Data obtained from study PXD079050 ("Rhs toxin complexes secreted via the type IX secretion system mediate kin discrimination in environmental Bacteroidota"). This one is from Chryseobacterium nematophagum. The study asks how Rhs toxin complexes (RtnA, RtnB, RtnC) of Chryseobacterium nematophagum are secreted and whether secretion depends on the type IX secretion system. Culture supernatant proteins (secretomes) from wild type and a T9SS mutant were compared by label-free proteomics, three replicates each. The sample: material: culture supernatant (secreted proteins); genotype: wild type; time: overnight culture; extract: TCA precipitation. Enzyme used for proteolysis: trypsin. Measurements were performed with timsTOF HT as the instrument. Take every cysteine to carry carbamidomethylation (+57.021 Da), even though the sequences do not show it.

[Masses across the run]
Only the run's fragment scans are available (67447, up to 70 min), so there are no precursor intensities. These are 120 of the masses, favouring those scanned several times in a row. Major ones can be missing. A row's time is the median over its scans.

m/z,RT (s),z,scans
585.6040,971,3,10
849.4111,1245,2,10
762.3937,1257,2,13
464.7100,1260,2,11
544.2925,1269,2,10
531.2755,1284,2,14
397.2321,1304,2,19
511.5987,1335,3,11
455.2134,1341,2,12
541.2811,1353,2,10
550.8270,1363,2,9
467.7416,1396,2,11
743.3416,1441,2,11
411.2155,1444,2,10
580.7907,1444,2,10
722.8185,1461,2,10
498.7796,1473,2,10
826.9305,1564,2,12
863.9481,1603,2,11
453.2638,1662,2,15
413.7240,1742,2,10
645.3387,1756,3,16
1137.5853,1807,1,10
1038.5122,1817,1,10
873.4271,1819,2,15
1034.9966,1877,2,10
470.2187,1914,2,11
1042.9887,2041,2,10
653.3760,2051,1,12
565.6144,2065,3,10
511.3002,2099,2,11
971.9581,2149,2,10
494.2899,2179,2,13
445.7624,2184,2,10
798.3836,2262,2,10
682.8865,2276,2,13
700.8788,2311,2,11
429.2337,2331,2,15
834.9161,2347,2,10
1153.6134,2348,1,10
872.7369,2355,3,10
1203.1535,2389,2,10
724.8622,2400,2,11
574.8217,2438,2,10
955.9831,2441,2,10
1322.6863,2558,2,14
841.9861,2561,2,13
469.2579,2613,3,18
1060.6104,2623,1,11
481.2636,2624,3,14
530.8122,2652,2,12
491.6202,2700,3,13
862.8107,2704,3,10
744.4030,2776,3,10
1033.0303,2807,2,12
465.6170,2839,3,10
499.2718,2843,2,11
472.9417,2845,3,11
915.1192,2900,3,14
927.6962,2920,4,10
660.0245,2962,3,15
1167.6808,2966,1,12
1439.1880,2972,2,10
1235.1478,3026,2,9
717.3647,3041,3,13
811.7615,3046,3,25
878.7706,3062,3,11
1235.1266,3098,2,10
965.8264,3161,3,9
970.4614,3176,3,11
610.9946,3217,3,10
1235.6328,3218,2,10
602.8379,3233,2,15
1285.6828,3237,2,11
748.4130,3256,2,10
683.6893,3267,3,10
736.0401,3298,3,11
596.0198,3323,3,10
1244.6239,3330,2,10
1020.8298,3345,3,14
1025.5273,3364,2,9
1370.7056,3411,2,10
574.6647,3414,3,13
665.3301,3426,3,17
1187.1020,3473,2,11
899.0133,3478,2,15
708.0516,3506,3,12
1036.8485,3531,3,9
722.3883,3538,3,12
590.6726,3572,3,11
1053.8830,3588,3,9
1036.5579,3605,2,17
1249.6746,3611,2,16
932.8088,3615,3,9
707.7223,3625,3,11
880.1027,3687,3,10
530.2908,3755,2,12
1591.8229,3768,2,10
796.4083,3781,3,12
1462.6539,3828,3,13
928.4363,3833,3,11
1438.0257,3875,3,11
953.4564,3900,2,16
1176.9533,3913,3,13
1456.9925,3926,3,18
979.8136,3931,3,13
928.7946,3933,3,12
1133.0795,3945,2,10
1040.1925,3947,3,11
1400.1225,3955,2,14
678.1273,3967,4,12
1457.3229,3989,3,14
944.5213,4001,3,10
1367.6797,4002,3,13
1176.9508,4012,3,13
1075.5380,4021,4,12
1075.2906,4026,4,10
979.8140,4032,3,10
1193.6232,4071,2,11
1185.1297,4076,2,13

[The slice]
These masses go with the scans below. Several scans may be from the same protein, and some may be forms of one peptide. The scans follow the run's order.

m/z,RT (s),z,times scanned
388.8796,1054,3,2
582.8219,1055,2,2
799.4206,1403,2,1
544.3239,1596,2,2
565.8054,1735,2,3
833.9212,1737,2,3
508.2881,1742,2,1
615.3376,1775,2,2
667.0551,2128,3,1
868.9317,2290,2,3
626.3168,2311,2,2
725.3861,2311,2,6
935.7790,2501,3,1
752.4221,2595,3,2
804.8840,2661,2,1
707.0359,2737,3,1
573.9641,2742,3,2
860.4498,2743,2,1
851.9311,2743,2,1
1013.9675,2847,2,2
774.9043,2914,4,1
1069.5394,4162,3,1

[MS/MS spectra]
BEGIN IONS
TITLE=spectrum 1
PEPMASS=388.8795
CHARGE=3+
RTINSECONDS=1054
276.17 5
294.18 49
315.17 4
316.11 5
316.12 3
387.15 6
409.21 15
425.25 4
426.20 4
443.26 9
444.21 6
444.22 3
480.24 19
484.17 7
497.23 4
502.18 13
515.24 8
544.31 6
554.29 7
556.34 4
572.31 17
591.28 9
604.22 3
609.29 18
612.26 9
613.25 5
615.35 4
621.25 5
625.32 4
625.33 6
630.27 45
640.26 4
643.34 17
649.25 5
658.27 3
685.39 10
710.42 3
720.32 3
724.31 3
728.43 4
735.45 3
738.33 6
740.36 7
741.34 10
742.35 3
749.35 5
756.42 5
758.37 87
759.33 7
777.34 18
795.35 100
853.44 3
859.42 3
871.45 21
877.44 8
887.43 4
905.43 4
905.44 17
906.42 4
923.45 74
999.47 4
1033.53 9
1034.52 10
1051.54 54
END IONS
Best match: IKKGEEADFK
Match confidence: near certain, 99%
Protein: Small ribosomal subunit protein bS1 (D1631_12990, A0A3M7L991)
Peaks accounted for:
y2+	294.18
y3+	409.21
y4+	480.24
y5+	609.29
y6+	738.33
y7+	795.35
y8+	923.45
y9+	1051.54
b5+	556.34
b6+	685.39
b7+	756.42
b8+	871.45
y2-H2O+	276.17
y5-H2O+	591.28
y6-H2O+	720.32
y7-H2O+	777.34
y8-H2O+	905.44
y8-NH3+	906.42
y9-H2O+	1033.53
y9-NH3+	1034.52
b8-H2O+	853.44
a7+	728.43
int(KGE)	315.17
int(GEE)	316.11
int(GEEA)	387.15
int(KGEE)	444.21

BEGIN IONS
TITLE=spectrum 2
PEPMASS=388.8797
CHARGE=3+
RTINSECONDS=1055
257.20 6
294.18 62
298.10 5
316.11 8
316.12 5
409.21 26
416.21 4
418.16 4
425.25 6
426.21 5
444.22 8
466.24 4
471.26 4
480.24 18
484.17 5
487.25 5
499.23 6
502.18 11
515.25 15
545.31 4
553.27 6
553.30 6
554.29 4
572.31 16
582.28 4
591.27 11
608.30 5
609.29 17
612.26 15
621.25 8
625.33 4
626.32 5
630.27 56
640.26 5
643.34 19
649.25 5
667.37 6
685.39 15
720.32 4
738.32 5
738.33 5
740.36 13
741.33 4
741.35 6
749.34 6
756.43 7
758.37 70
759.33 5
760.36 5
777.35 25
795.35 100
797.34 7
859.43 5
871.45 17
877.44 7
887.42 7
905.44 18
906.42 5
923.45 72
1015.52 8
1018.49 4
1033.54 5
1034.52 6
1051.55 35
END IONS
The same precursor as scan 1 and at about the same time. Recurring here: that scan's y2+, y3+, y4+, y5+, y6+, y7+, y8+ and y9+.
Best match: IKKGEEADFK
Match confidence: near certain, 99%
Protein: Small ribosomal subunit protein bS1 (D1631_12990, A0A3M7L991)
Peaks accounted for:
y2+	294.18
y3+	409.21
y4+	480.24
y5+	609.29
y6+	738.33
y7+	795.35
y8+	923.45
y9+	1051.55
b6+	685.39
b7+	756.43
b8+	871.45
y5-H2O+	591.27
y6-H2O+	720.32
y7-H2O+	777.35
y8-H2O+	905.44
y8-NH3+	906.42
y9-H2O+	1033.54
y9-NH3+	1034.52
b6-H2O+	667.37
int(KK)	257.20
int(GEE-H2O)	298.10
int(GEE)	316.11

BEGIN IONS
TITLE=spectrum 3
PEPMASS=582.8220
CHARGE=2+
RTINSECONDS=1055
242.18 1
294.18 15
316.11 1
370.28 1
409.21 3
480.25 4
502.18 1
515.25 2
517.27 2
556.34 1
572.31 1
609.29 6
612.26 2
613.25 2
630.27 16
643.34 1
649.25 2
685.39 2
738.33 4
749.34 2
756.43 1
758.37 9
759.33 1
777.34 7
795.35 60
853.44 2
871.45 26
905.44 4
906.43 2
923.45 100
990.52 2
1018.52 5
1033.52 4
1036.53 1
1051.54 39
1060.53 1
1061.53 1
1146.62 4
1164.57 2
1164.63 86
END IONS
The same neutral mass as scan 2, at another charge and at about the same time. The peaks in common include that scan's y2+, y3+, y4+, y5+, y6+, y7+, y8+ and y9+.
Best match: IKKGEEADFK
Match confidence: near certain, 99%
Protein: Small ribosomal subunit protein bS1 (D1631_12990, A0A3M7L991)
Peaks accounted for:
y2+	294.18
y3+	409.21
y4+	480.25
y5+	609.29
y6+	738.33
y7+	795.35
y8+	923.45
y9+	1051.54
b2+	242.18
b3+	370.28
b5+	556.34
b6+	685.39
b7+	756.43
b8+	871.45
b9+	1018.52
y7-H2O+	777.34
y8-H2O+	905.44
y8-NH3+	906.43
y9-H2O++	517.27
b8-H2O+	853.44
a9+	990.52
precursor+	1164.63
int(GEE)	316.11

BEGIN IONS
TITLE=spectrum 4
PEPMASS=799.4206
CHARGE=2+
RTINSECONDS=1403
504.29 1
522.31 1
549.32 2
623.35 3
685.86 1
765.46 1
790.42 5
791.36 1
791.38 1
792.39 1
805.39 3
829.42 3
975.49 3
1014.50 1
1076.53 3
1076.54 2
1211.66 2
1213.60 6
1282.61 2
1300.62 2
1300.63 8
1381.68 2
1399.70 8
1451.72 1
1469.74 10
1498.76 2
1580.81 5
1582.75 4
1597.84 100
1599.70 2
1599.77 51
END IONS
Best match: VVVSHTGIFRDEE(-18.01)K
Match confidence: toss-up, 40%
Other contenders: VVVSHTGIFRDE(-18.01)EK - toss-up, 40%; VVVSHTGIFRD(-18.01)EEK - long shot, 5%
The doubt is over which residue is modified.
Protein: Small ribosomal subunit protein bS1 (D1631_12990, A0A3M7L991)
Peaks accounted for, taking the likeliest candidate:
y6+	805.39
y8+	975.49
y9+	1076.53
y10+	1213.60
y11+	1300.63
y12+	1399.70
y13+	1498.76
b5+	522.31
b6+	623.35
b11+	1211.66
b13+	1451.72
y11-H2O+	1282.61
y12-H2O+	1381.68
b5-H2O+	504.29
precursor-H2O++	790.42
precursor+	1597.84

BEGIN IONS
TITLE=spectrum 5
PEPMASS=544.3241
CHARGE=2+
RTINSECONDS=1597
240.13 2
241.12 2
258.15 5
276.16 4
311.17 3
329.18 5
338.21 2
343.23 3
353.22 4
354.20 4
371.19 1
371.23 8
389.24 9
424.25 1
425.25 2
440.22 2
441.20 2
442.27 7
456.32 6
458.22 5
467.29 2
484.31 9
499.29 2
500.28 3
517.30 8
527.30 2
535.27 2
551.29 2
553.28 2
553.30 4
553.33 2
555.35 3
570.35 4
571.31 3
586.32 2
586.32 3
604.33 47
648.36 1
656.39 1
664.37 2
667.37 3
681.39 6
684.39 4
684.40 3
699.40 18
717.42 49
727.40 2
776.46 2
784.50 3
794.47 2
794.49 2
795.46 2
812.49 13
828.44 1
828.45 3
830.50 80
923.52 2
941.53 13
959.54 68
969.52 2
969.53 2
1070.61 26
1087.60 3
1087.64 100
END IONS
Best match: KEIISQLEK
Match confidence: near certain, 99%
Protein: Small ribosomal subunit protein bS1 (D1631_12990, A0A3M7L991)
Peaks accounted for:
y2+	276.16
y3+	389.24
y4+	517.30
y5+	604.33
y6+	717.42
y7+	830.50
y8+	959.54
b2+	258.15
b3+	371.23
b4+	484.31
b6+	699.40
b7+	812.49
b8+	941.53
y4-H2O+	499.29
y4-NH3+	500.28
y5-H2O+	586.32
b2-H2O+	240.13
b2-NH3+	241.12
b3-H2O+	353.22
b3-NH3+	354.20
b4-NH3+	467.29
b5-H2O+	553.33
b7-H2O+	794.47
b7-NH3+	795.46
b8-H2O+	923.52
a3+	343.23
a4+	456.32
a7+	784.50
precursor+	1087.64
int(ISQ-H2O)	311.17
int(ISQ)	329.18
int(QLE)	371.19
int(IISQ)	442.27
int(SQLE)	458.22

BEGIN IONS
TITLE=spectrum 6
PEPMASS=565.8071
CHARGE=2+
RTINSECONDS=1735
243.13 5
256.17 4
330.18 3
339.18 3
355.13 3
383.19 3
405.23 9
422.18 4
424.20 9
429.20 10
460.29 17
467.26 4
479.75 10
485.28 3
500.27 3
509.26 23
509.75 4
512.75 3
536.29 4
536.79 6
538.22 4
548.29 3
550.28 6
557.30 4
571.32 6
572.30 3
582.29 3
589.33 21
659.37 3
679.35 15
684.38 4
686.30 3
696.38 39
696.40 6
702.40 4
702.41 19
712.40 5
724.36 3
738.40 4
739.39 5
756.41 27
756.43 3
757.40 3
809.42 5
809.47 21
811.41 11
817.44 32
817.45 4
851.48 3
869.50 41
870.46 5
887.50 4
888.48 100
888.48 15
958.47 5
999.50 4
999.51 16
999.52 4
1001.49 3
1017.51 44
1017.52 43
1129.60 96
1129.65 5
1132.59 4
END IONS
Best match: IEADIEGQKK
Match confidence: near certain, 99%
Protein: Small ribosomal subunit protein bS1 (D1631_12990, A0A3M7L991)
Peaks accounted for:
y4+	460.29
y5+	589.33
y6+	702.41
y7+	817.44
y8+	888.48
y9+	1017.52
y9++	509.26
b2+	243.13
b4+	429.20
y5-H2O+	571.32
y5-NH3+	572.30
y8-H2O+	870.46
y9-H2O+	999.51

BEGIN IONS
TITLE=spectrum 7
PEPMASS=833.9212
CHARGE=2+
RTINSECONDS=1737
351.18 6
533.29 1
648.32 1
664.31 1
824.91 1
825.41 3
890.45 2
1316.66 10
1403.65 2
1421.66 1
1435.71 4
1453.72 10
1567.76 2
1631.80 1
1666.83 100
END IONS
Best match: VNHPSEILEDGQ(+0.98)TVK
Match confidence: very likely, 95%
Protein: Small ribosomal subunit protein bS1 (D1631_12990, A0A3M7L991)
Peaks accounted for:
y5+	533.29
y6+	648.32
y8+	890.45
y12+	1316.66
y13+	1453.72
y14+	1567.76
b3+	351.18
b6+	664.31
b13+	1421.66
y13-H2O+	1435.71
b13-H2O+	1403.65
precursor-H2O++	824.91
precursor-NH3++	825.41
precursor+	1666.83

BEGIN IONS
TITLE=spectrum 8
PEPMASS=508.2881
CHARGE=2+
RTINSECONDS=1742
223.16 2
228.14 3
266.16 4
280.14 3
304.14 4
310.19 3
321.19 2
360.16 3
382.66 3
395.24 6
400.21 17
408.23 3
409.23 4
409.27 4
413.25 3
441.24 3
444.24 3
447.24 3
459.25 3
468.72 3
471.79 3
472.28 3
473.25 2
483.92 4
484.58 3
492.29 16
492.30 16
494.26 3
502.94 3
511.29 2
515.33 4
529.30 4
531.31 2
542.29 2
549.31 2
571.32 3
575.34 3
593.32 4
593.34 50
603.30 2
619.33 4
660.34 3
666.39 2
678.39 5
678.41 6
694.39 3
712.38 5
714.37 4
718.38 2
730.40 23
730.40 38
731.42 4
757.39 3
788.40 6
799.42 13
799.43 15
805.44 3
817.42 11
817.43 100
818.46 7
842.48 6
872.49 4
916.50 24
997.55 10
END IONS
Best match: VVSHTGIFR
Match confidence: near certain, 99%
Protein: Small ribosomal subunit protein bS1 (D1631_12990, A0A3M7L991)
Peaks accounted for:
y4+	492.29
y5+	593.34
y6+	730.40
y7+	817.43
y8+	916.50
b7+	694.39
y5-H2O+	575.34
y6-H2O+	712.38
y7-H2O+	799.42
y7-H2O++	400.21

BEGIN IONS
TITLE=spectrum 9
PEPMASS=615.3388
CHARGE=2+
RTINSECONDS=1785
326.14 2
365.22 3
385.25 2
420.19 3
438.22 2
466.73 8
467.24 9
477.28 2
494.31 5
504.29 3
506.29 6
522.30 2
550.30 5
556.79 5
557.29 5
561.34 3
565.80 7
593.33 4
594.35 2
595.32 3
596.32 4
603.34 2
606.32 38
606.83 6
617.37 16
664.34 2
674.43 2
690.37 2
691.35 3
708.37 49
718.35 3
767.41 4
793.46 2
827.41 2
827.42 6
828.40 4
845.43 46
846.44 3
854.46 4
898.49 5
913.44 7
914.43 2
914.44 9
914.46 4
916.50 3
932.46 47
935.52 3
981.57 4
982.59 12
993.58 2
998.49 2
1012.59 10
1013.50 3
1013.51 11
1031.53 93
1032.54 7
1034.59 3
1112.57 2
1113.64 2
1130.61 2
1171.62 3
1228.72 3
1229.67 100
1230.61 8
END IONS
Best match: VVVSHTGIFRD
Match confidence: near certain, 99%
Protein: Small ribosomal subunit protein bS1 (D1631_12990, A0A3M7L991)
Peaks accounted for:
y4+	550.30
y6+	708.37
y7+	845.43
y8+	932.46
y8++	466.73
y9+	1031.53
y10+	1130.61
y10++	565.80
b4+	385.25
b5+	522.30
b8+	793.46
y3-NH3+	420.19
y6-NH3+	691.35
y7-H2O+	827.42
y7-NH3+	828.40
y8-H2O+	914.44
y9-H2O+	1013.51
y10-H2O+	1112.57
y10-H2O++	556.79
y10-NH3++	557.29
b5-H2O+	504.29
precursor-H2O++	606.32
precursor+	1229.67
int(SHT)	326.14

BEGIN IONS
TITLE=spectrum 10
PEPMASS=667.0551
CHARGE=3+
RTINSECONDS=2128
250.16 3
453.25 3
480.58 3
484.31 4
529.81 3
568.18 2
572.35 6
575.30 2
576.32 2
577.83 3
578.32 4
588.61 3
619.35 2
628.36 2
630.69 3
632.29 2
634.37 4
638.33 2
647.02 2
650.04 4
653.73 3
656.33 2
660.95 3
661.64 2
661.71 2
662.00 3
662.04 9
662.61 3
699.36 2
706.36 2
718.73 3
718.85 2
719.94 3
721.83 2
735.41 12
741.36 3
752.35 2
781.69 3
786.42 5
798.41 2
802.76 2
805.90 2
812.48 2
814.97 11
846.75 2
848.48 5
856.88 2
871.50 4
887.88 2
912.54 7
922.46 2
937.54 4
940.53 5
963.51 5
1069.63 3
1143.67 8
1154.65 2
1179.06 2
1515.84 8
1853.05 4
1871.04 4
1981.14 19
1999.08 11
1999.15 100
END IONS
Relative to scan 5, the neutral mass is about 911.51 Da heavier. Shared peaks include scan 5's b4+ and b7+. Shifted by that mass: scan 5's b8+ to 1853.05 (b17+ here), y5+ to 1515.84 (y14+ here), y8+ to 1871.04 (y17+ here).
Best match: KEIISQLEKGQVLEGTVK
Match confidence: very likely, 90%
Protein: Small ribosomal subunit protein bS1 (D1631_12990, A0A3M7L991)
Peaks accounted for:
y10++	529.81
y14+	1515.84
y15++	814.97
y16++	871.50
y17+	1871.04
b4+	484.31
b7+	812.48
b9+	1069.63
b17+	1853.05
y6-H2O+	628.36
b11-NH3++	619.35
precursor+	1999.15

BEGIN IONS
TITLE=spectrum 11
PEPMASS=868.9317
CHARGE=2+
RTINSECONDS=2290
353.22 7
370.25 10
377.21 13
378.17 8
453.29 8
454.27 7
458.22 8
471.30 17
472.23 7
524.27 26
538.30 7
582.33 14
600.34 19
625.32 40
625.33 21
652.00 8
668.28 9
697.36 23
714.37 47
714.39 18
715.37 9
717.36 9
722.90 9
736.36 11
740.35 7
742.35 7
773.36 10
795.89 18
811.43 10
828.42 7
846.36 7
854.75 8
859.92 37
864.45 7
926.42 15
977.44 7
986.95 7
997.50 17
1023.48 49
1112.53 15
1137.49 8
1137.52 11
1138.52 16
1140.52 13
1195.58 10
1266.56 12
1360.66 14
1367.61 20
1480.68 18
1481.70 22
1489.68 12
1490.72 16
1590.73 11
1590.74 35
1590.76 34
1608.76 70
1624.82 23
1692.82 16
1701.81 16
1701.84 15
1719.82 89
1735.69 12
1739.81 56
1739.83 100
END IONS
Best match: KQLTENPWDTFETK
Match confidence: near certain, 99%
Protein: Small ribosomal subunit protein bS1 (D1631_12990, A0A3M7L991)
Peaks accounted for:
y3+	377.21
y4+	524.27
y5+	625.32
y6+	740.35
y7+	926.42
y8+	1023.48
y9+	1137.52
y10+	1266.56
y11+	1367.61
y12+	1480.68
y13+	1608.76
b3+	370.25
b4+	471.30
b5+	600.34
b6+	714.37
b7+	811.43
b8+	997.50
b9+	1112.53
b11+	1360.66
b12+	1489.68
b13+	1590.74
b13++	795.89
b3-NH3+	353.22
b4-H2O+	453.29
b4-NH3+	454.27
b5-H2O+	582.33
b6-NH3+	697.36
b10-H2O+	1195.58
b12-H2O++	736.36
precursor-H2O++	859.92
int(LTEN)	458.22

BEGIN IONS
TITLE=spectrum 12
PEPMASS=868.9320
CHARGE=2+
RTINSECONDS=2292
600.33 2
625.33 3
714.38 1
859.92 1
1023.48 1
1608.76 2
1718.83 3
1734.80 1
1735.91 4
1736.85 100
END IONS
Same precursor as scan 11 and at about the same time. Shared peaks include that scan's b5+, b6+, y5+, y8+ and y13+.
Best match: KQLTENPWDTFETK
Match confidence: very likely, 90%
Protein: Small ribosomal subunit protein bS1 (D1631_12990, A0A3M7L991)
Peaks accounted for:
y5+	625.33
y8+	1023.48
y13+	1608.76
b5+	600.33
b6+	714.38
precursor-H2O++	859.92
precursor+	1736.85

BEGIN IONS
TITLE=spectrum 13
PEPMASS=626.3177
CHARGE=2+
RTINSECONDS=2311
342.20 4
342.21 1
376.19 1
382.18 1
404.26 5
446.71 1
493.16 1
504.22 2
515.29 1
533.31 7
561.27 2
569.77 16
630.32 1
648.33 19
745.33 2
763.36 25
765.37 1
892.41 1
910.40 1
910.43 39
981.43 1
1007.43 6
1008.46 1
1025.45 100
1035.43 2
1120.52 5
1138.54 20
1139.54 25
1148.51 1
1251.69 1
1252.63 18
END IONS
Best match: ILDFDDEKTR
Match confidence: near certain, 99%
Protein: Small ribosomal subunit protein bS1 (D1631_12990, A0A3M7L991)
Peaks accounted for:
y3+	404.26
y4+	533.31
y5+	648.33
y6+	763.36
y6++	382.18
y7+	910.43
y8+	1025.45
y9+	1138.54
y9++	569.77
b3+	342.20
y4-H2O+	515.29
y5-H2O+	630.32
y7-H2O+	892.41
y7-H2O++	446.71
y8-H2O++	504.22
y9-H2O+	1120.52
int(LDF)	376.19
int(DFDD)	493.16
y9+ M+1	1139.54

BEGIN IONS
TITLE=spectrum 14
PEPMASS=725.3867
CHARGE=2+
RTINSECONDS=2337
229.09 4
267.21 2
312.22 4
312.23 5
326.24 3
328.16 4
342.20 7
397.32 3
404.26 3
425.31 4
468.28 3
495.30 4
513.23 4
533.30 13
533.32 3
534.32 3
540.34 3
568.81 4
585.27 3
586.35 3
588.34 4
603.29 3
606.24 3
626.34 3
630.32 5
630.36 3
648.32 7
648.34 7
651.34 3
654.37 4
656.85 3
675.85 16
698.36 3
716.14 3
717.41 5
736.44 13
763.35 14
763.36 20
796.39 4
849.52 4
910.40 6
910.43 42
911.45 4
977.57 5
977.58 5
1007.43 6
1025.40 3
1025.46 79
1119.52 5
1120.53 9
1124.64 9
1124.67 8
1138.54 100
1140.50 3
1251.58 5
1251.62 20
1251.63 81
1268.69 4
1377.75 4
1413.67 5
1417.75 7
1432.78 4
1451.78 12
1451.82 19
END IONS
Against scan 13, the neutral mass is about 198.14 Da heavier. The peaks in common include that scan's y3+, y4+, y5+, y6+, y7+, y8+ and y9+. Shifted by that mass: that scan's b3+ to 540.34 (b5+ here).
Best match: VVILDFDDEKTR
Match confidence: near certain, 99%
Protein: Small ribosomal subunit protein bS1 (D1631_12990, A0A3M7L991)
Peaks accounted for:
y3+	404.26
y4+	533.30
y5+	648.34
y6+	763.35
y7+	910.43
y8+	1025.46
y8++	513.23
y9+	1138.54
y10+	1251.63
y11++	675.85
b3+	312.23
b4+	425.31
b5+	540.34
y5-H2O+	630.32
y8-H2O+	1007.43
y9-H2O+	1120.53
a4+	397.32
int(ILD)	342.20

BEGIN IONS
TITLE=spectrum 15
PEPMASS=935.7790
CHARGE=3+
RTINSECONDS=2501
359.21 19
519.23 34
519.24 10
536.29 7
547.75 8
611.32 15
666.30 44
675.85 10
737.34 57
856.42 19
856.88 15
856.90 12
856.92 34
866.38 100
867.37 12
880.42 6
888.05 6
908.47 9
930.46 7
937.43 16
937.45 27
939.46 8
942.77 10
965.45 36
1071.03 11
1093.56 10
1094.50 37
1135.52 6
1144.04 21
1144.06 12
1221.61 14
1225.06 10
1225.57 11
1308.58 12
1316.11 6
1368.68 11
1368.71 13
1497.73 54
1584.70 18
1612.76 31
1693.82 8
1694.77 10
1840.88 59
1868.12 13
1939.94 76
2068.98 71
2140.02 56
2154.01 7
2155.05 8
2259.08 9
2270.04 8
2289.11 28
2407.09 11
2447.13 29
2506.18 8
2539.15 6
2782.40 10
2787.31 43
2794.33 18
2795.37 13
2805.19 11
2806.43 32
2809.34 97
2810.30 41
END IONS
Best match: AVEVHDKGASVQFEDVEVEAFCPSR
Match confidence: near certain, 99%
Protein: Small ribosomal subunit protein bS1 (D1631_12990, A0A3M7L991)
Peaks accounted for:
y3+	359.21
y4+	519.23
y5+	666.30
y6+	737.34
y7+	866.38
y8+	965.45
y9+	1094.50
y9++	547.75
y11+	1308.58
y13+	1584.70
y14++	856.88
y19+	2155.05
y20+	2270.04
y20++	1135.52
y21+	2407.09
y22+	2506.18
b5+	536.29
b11+	1093.56
b12+	1221.61
b12++	611.32
b13+	1368.68
b14+	1497.73
b15+	1612.76
b16++	856.42
b17+	1840.88
b18+	1939.94
b19+	2068.98
b20+	2140.02
b21++	1144.04
b22+	2447.13
b24++	1316.11
b13-H2O++	675.85
b16-H2O+	1693.82
b16++ M+1	856.92

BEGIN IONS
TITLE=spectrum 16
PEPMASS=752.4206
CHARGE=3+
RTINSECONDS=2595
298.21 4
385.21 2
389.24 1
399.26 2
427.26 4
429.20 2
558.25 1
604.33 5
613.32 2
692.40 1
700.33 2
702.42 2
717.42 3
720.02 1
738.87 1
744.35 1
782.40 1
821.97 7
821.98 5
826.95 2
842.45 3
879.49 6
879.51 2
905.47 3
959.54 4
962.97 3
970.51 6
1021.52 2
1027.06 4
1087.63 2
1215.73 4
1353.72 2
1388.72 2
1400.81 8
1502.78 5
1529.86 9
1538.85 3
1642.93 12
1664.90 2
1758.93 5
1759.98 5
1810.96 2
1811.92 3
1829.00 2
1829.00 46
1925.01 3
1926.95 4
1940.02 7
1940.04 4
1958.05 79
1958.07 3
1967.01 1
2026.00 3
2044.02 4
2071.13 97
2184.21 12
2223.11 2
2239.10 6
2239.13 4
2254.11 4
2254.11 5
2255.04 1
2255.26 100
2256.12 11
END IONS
Relative to scan 5, this peptide measures about 1167.61 Da heavier. Shared peaks include scan 5's y3+, y5+, y6+ and y8+. Moved by the same mass: that scan's b3+ to 1538.85 (b14+ here).
Best match: ALIEADIEGQKKEIISQLEK
Match confidence: near certain, 99%
Protein: Small ribosomal subunit protein bS1 (D1631_12990, A0A3M7L991)
Peaks accounted for:
y3+	389.24
y5+	604.33
y6+	717.42
y8+	959.54
y9+	1087.63
y10+	1215.73
y12+	1400.81
y13+	1529.86
y14+	1642.93
y14++	821.98
y15++	879.49
y16+	1829.00
y17+	1958.05
y18+	2071.13
y19+	2184.21
b3+	298.21
b4+	427.26
b6+	613.32
b14+	1538.85
y12-NH3++	692.40
y16-H2O+	1810.96
y17-H2O+	1940.04
y17-H2O++	970.51
y18-H2O++	1027.06
a4+	399.26
precursor+	2255.26
int(IEAD)	429.20

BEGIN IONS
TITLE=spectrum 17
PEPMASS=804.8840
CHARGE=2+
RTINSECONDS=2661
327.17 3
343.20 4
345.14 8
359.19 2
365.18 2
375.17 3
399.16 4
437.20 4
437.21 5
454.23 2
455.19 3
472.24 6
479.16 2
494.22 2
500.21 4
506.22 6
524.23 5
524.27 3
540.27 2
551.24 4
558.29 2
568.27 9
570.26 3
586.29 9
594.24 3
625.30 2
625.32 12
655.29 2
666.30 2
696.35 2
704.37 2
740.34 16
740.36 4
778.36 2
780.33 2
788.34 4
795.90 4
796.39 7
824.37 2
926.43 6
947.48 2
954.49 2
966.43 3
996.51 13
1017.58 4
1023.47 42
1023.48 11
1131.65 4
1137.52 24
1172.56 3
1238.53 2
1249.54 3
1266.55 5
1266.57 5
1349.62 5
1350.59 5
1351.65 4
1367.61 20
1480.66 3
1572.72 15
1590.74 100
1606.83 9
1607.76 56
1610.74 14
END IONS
Against scan 11, the neutral mass is about 128.10 Da lighter. The peaks in common include that scan's y4+, y5+, y6+, y7+, y8+, y9+, y10+ and y11+. Moved by the same mass: scan 11's b4+ to 343.20 (b3+ here), b5+ to 472.24 (b4+ here), b6+ to 586.29 (b5+ here).
Best match: QLTENPWDTFETK
Match confidence: near certain, 99%
Protein: Small ribosomal subunit protein bS1 (D1631_12990, A0A3M7L991)
Peaks accounted for:
y4+	524.27
y5+	625.32
y6+	740.34
y7+	926.43
y8+	1023.48
y9+	1137.52
y10+	1266.57
y11+	1367.61
b3+	343.20
b4+	472.24
b5+	586.29
y3-H2O+	359.19
y10-NH3+	1249.54
y11-H2O+	1349.62
y11-NH3+	1350.59
b4-H2O+	454.23
b5-H2O+	568.27
b6-NH3+	666.30
b8-H2O+	966.43
a5+	558.29
int(TEN)	345.14
int(PWD)	399.16
int(PWDT)	500.21

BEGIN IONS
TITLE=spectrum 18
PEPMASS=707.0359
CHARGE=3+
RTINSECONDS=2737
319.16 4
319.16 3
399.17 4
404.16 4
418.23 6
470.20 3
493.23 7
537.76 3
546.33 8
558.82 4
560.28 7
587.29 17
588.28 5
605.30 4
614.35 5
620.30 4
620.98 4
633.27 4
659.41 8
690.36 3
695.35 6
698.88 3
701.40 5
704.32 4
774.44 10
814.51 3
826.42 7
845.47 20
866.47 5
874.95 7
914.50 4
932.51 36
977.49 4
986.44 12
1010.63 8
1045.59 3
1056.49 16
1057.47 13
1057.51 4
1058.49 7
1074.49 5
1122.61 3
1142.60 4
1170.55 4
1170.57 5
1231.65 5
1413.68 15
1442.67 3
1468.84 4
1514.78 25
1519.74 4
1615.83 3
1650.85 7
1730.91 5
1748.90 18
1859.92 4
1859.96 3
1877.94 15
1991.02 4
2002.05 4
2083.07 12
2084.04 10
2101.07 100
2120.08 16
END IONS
Best match: QLEPHPWDALSADLKVGDK
Match confidence: near certain, 99%
Protein: Small ribosomal subunit protein bS1 (D1631_12990, A0A3M7L991)
Peaks accounted for:
y3+	319.16
y4+	418.23
y5+	546.33
y6+	659.41
y7+	774.44
y8+	845.47
y9+	932.51
y10+	1045.59
y11++	558.82
y12+	1231.65
y14+	1514.78
y15++	826.42
y16+	1748.90
y16++	874.95
y17+	1877.94
y18+	1991.02
b5+	605.30
b9+	1074.49
b9++	537.76
y9-H2O+	914.50
y16-H2O+	1730.91
y17-H2O+	1859.92
b5-H2O+	587.29
b5-NH3+	588.28
b8-NH3+	986.44
b8-H2O++	493.23
b9-H2O+	1056.49
b9-NH3+	1057.47
b10-NH3+	1170.55
b13-H2O+	1442.67
int(PWD)	399.17
int(PWDA)	470.20
int(PHPWDA)	704.32

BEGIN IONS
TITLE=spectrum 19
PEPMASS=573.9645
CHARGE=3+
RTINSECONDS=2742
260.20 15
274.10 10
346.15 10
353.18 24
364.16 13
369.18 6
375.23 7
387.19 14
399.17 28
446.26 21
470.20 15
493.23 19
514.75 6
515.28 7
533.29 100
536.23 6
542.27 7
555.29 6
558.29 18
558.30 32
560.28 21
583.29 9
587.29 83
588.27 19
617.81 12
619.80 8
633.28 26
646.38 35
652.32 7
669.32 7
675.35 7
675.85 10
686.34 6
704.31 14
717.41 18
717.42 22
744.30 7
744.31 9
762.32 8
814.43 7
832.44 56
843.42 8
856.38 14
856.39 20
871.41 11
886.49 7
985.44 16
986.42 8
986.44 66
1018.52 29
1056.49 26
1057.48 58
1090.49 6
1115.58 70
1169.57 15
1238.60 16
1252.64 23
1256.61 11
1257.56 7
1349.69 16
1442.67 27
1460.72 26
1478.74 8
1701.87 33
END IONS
Compared with scan 18, this peptide measures about 399.21 Da lighter. Moved by the same mass: scan 18's y6+ to 260.20 (y2+ here), y8+ to 446.26 (y4+ here), y9+ to 533.29 (y5+ here), y10+ to 646.38 (y6+ here), y12+ to 832.44 (y8+ here).
Best match: QLEPHPWDALSADLK
Match confidence: near certain, 99%
Protein: Small ribosomal subunit protein bS1 (D1631_12990, A0A3M7L991)
Peaks accounted for:
y2+	260.20
y4+	446.26
y5+	533.29
y6+	646.38
y7+	717.41
y8+	832.44
y9+	1018.52
y10+	1115.58
y10++	558.29
y11+	1252.64
y12+	1349.69
y12++	675.35
y13+	1478.74
y5-H2O+	515.28
y8-H2O+	814.43
y11-H2O++	617.81
y13-H2O+	1460.72
b3-H2O+	353.18
b5-H2O+	587.29
b5-NH3+	588.27
b7-NH3+	871.41
b8-NH3+	986.44
b8-H2O++	493.23
b9-H2O+	1056.49
b9-NH3+	1057.48
b10-H2O+	1169.57
b11-H2O+	1256.61
b13-H2O+	1442.67
int(EPH-H2O)	346.15
int(EPH)	364.16
int(DALS)	387.19
int(PWD)	399.17
int(PWDA)	470.20
int(HPWD)	536.23
int(PWDAL)	583.29
int(PHPWD)	633.28
int(PHPWDA)	704.31
y12++ M+1	675.85

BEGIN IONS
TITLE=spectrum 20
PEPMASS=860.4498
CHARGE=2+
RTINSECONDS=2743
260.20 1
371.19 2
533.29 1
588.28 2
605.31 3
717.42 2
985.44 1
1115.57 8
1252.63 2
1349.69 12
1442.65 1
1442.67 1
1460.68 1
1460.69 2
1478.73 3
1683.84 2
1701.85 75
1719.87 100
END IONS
Same neutral mass as scan 19, at another charge and at about the same time. The peaks in common include scan 19's y2+, y5+, y7+, y10+, y11+, y12+ and y13+.
Best match: QLEPHPWDALSADLK
Match confidence: very likely, 90%
Protein: Small ribosomal subunit protein bS1 (D1631_12990, A0A3M7L991)
Peaks accounted for:
y2+	260.20
y5+	533.29
y7+	717.42
y10+	1115.57
y11+	1252.63
y12+	1349.69
y13+	1478.73
b3+	371.19
b5+	605.31
b13+	1460.68
b5-NH3+	588.28
b13-H2O+	1442.67
precursor+	1719.87

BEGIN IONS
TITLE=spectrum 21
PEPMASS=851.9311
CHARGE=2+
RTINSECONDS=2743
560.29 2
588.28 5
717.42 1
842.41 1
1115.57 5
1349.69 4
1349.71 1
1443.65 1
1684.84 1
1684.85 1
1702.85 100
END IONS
Relative to scan 19, this peptide measures about 17.02 Da lighter. Shared peaks include scan 19's y7+, y10+ and y12+.
Best match: (-17.03)-QLEPHPWDALSADLK
Match confidence: very likely, 90%
Protein: Small ribosomal subunit protein bS1 (D1631_12990, A0A3M7L991)
Peaks accounted for:
y7+	717.42
y10+	1115.57
y12+	1349.69
b5+	588.28
b13+	1443.65
a5+	560.29
precursor+	1702.85

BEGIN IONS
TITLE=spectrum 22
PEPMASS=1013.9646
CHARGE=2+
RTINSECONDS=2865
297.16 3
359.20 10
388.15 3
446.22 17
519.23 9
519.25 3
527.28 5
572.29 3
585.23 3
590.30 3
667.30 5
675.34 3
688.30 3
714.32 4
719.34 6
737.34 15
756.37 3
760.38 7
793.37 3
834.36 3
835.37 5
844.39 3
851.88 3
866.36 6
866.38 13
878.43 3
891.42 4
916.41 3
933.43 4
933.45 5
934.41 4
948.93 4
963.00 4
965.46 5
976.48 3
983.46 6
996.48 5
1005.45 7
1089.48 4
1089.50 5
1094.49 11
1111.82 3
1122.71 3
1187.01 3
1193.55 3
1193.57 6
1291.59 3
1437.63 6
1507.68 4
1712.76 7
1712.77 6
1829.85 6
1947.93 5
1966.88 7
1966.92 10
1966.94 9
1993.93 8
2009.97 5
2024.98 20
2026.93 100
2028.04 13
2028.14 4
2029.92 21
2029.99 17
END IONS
Against scan 15, this peptide measures about 778.40 Da lighter. Recurring here: that scan's y3+, y4+, y6+, y7+, y8+ and y9+. Shifted by that mass: scan 15's b14+ to 719.34 (b7+ here), b15+ to 834.36 (b8+ here).
Best match: GASVQFEDVEVEAFCPSR
Match confidence: near certain, 99%
Protein: Small ribosomal subunit protein bS1 (D1631_12990, A0A3M7L991)
Peaks accounted for:
y3+	359.20
y4+	519.23
y6+	737.34
y7+	866.38
y8+	965.46
y9+	1094.49
y10+	1193.57
y12+	1437.63
y14+	1712.76
b7+	719.34
b8+	834.36
b9+	933.43
b4-H2O+	297.16
b6-H2O+	572.29
b9-NH3+	916.41
precursor-NH3++	1005.45
precursor+	2026.93

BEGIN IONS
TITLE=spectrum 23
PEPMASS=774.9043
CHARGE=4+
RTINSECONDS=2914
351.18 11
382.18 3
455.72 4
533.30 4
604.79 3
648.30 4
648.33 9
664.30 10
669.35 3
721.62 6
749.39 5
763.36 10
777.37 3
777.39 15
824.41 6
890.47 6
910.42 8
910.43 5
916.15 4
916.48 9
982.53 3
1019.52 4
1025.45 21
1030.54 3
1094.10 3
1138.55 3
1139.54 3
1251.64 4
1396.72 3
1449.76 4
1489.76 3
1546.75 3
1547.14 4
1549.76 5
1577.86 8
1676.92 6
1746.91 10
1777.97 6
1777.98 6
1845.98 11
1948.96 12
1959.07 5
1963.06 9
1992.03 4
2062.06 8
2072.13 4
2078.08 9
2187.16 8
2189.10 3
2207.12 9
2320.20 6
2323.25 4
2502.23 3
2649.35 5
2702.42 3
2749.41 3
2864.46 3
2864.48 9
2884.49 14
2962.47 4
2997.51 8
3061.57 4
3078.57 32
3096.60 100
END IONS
Against scan 14, this peptide measures about 1646.83 Da heavier. Recurring here: that scan's y4+, y5+, y6+, y7+, y8+, y9+ and y10+. Shifted by that mass: that scan's b3+ to 1959.07 (b18+ here), b4+ to 2072.13 (b19+ here), b5+ to 2187.16 (b20+ here).
Best match: VNHPSEILEDGQTVKVVILDFDDEKTR
Match confidence: near certain, 99%
Protein: Small ribosomal subunit protein bS1 (D1631_12990, A0A3M7L991)
Peaks accounted for:
y4+	533.30
y5+	648.33
y6+	763.36
y6++	382.18
y7+	910.43
y7++	455.72
y8+	1025.45
y9+	1138.55
y10+	1251.64
y12+	1449.76
y13+	1577.86
y14+	1676.92
y15+	1777.97
y17+	1963.06
y18+	2078.08
y19+	2207.12
y20+	2320.20
y23+	2649.35
y24+++	916.15
y25++++	721.62
y26+	2997.51
b3+	351.18
b6+	664.30
b7+	777.39
b8+	890.47
b9+	1019.52
b15++	824.41
b16+	1746.91
b17+	1845.98
b18+	1959.07
b19+	2072.13
b20+	2187.16
b20++	1094.10
y18-H2O++	1030.54
y19-H2O+	2189.10
precursor+	3096.60
int(PSEILE)	669.35
y24+++ M+1	916.48

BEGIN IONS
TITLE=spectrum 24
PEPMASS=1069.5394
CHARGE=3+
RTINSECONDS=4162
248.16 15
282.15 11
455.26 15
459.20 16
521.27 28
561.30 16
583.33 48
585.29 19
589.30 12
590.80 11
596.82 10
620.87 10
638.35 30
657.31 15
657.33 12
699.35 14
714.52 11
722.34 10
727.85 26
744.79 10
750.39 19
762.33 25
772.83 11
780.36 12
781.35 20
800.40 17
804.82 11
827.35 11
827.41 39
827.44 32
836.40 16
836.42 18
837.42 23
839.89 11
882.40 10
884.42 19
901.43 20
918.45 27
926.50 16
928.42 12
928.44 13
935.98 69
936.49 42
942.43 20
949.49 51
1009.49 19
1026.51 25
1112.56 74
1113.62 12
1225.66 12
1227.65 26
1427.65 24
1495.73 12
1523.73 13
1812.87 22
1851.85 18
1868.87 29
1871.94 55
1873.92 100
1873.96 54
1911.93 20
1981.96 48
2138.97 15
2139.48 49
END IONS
Best match: NFTNFGVFVELEEGIDGLIYISDLSWTK
Match confidence: very likely, 90%
Protein: Small ribosomal subunit protein bS1 (D1631_12990, A0A3M7L991)
Peaks accounted for:
y2+	248.16
y4+	521.27
y7+	836.42
y8+	949.49
y9+	1112.56
y10+	1225.66
b7+	780.36
b9+	1026.51
b17+	1868.87
b18+	1981.96
b4-H2O+	459.20
b9-NH3+	1009.49
b17-NH3+	1851.85

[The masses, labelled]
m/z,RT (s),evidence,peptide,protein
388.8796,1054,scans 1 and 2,IKKGEEADFK,Small ribosomal subunit protein bS1 (A0A3M7L991)
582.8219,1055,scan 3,IKKGEEADFK,Small ribosomal subunit protein bS1 (A0A3M7L991)
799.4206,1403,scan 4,VVVSHTGIFRDEE(-18.01)K (site uncertain),Small ribosomal subunit protein bS1 (A0A3M7L991)
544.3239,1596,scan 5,KEIISQLEK,Small ribosomal subunit protein bS1 (A0A3M7L991)
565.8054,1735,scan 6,IEADIEGQKK,Small ribosomal subunit protein bS1 (A0A3M7L991)
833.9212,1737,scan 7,VNHPSEILEDGQ(+0.98)TVK,Small ribosomal subunit protein bS1 (A0A3M7L991)
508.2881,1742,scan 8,VVSHTGIFR,Small ribosomal subunit protein bS1 (A0A3M7L991)
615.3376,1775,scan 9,VVVSHTGIFRD,Small ribosomal subunit protein bS1 (A0A3M7L991)
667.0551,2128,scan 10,KEIISQLEKGQVLEGTVK,Small ribosomal subunit protein bS1 (A0A3M7L991)
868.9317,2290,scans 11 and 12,KQLTENPWDTFETK,Small ribosomal subunit protein bS1 (A0A3M7L991)
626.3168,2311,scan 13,ILDFDDEKTR,Small ribosomal subunit protein bS1 (A0A3M7L991)
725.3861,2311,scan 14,VVILDFDDEKTR,Small ribosomal subunit protein bS1 (A0A3M7L991)
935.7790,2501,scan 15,AVEVHDKGASVQFEDVEVEAFCPSR,Small ribosomal subunit protein bS1 (A0A3M7L991)
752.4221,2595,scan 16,ALIEADIEGQKKEIISQLEK,Small ribosomal subunit protein bS1 (A0A3M7L991)
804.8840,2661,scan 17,QLTENPWDTFETK,Small ribosomal subunit protein bS1 (A0A3M7L991)
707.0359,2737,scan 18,QLEPHPWDALSADLKVGDK,Small ribosomal subunit protein bS1 (A0A3M7L991)
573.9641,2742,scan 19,QLEPHPWDALSADLK,Small ribosomal subunit protein bS1 (A0A3M7L991)
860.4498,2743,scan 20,QLEPHPWDALSADLK,Small ribosomal subunit protein bS1 (A0A3M7L991)
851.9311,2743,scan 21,(-17.03)-QLEPHPWDALSADLK,Small ribosomal subunit protein bS1 (A0A3M7L991)
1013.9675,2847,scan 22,GASVQFEDVEVEAFCPSR,Small ribosomal subunit protein bS1 (A0A3M7L991)
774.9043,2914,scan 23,VNHPSEILEDGQTVKVVILDFDDEKTR,Small ribosomal subunit protein bS1 (A0A3M7L991)
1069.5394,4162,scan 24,NFTNFGVFVELEEGIDGLIYISDLSWTK,Small ribosomal subunit protein bS1 (A0A3M7L991)

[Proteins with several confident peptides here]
- Scans 1, 2, 3, 4, 5, 6, 7, 8, 9, 10, 11, 12, 13, 14, 15, 16, 17, 18, 19, 20, 21, 22, 23 and 24: 19 peptides of Small ribosomal subunit protein bS1 (D1631_12990, A0A3M7L991). These scans cover residues 203-231, 259-285, 292-310, 404-431, 465-478, 489-513, 523-532 and 543-556 of its 595 residues.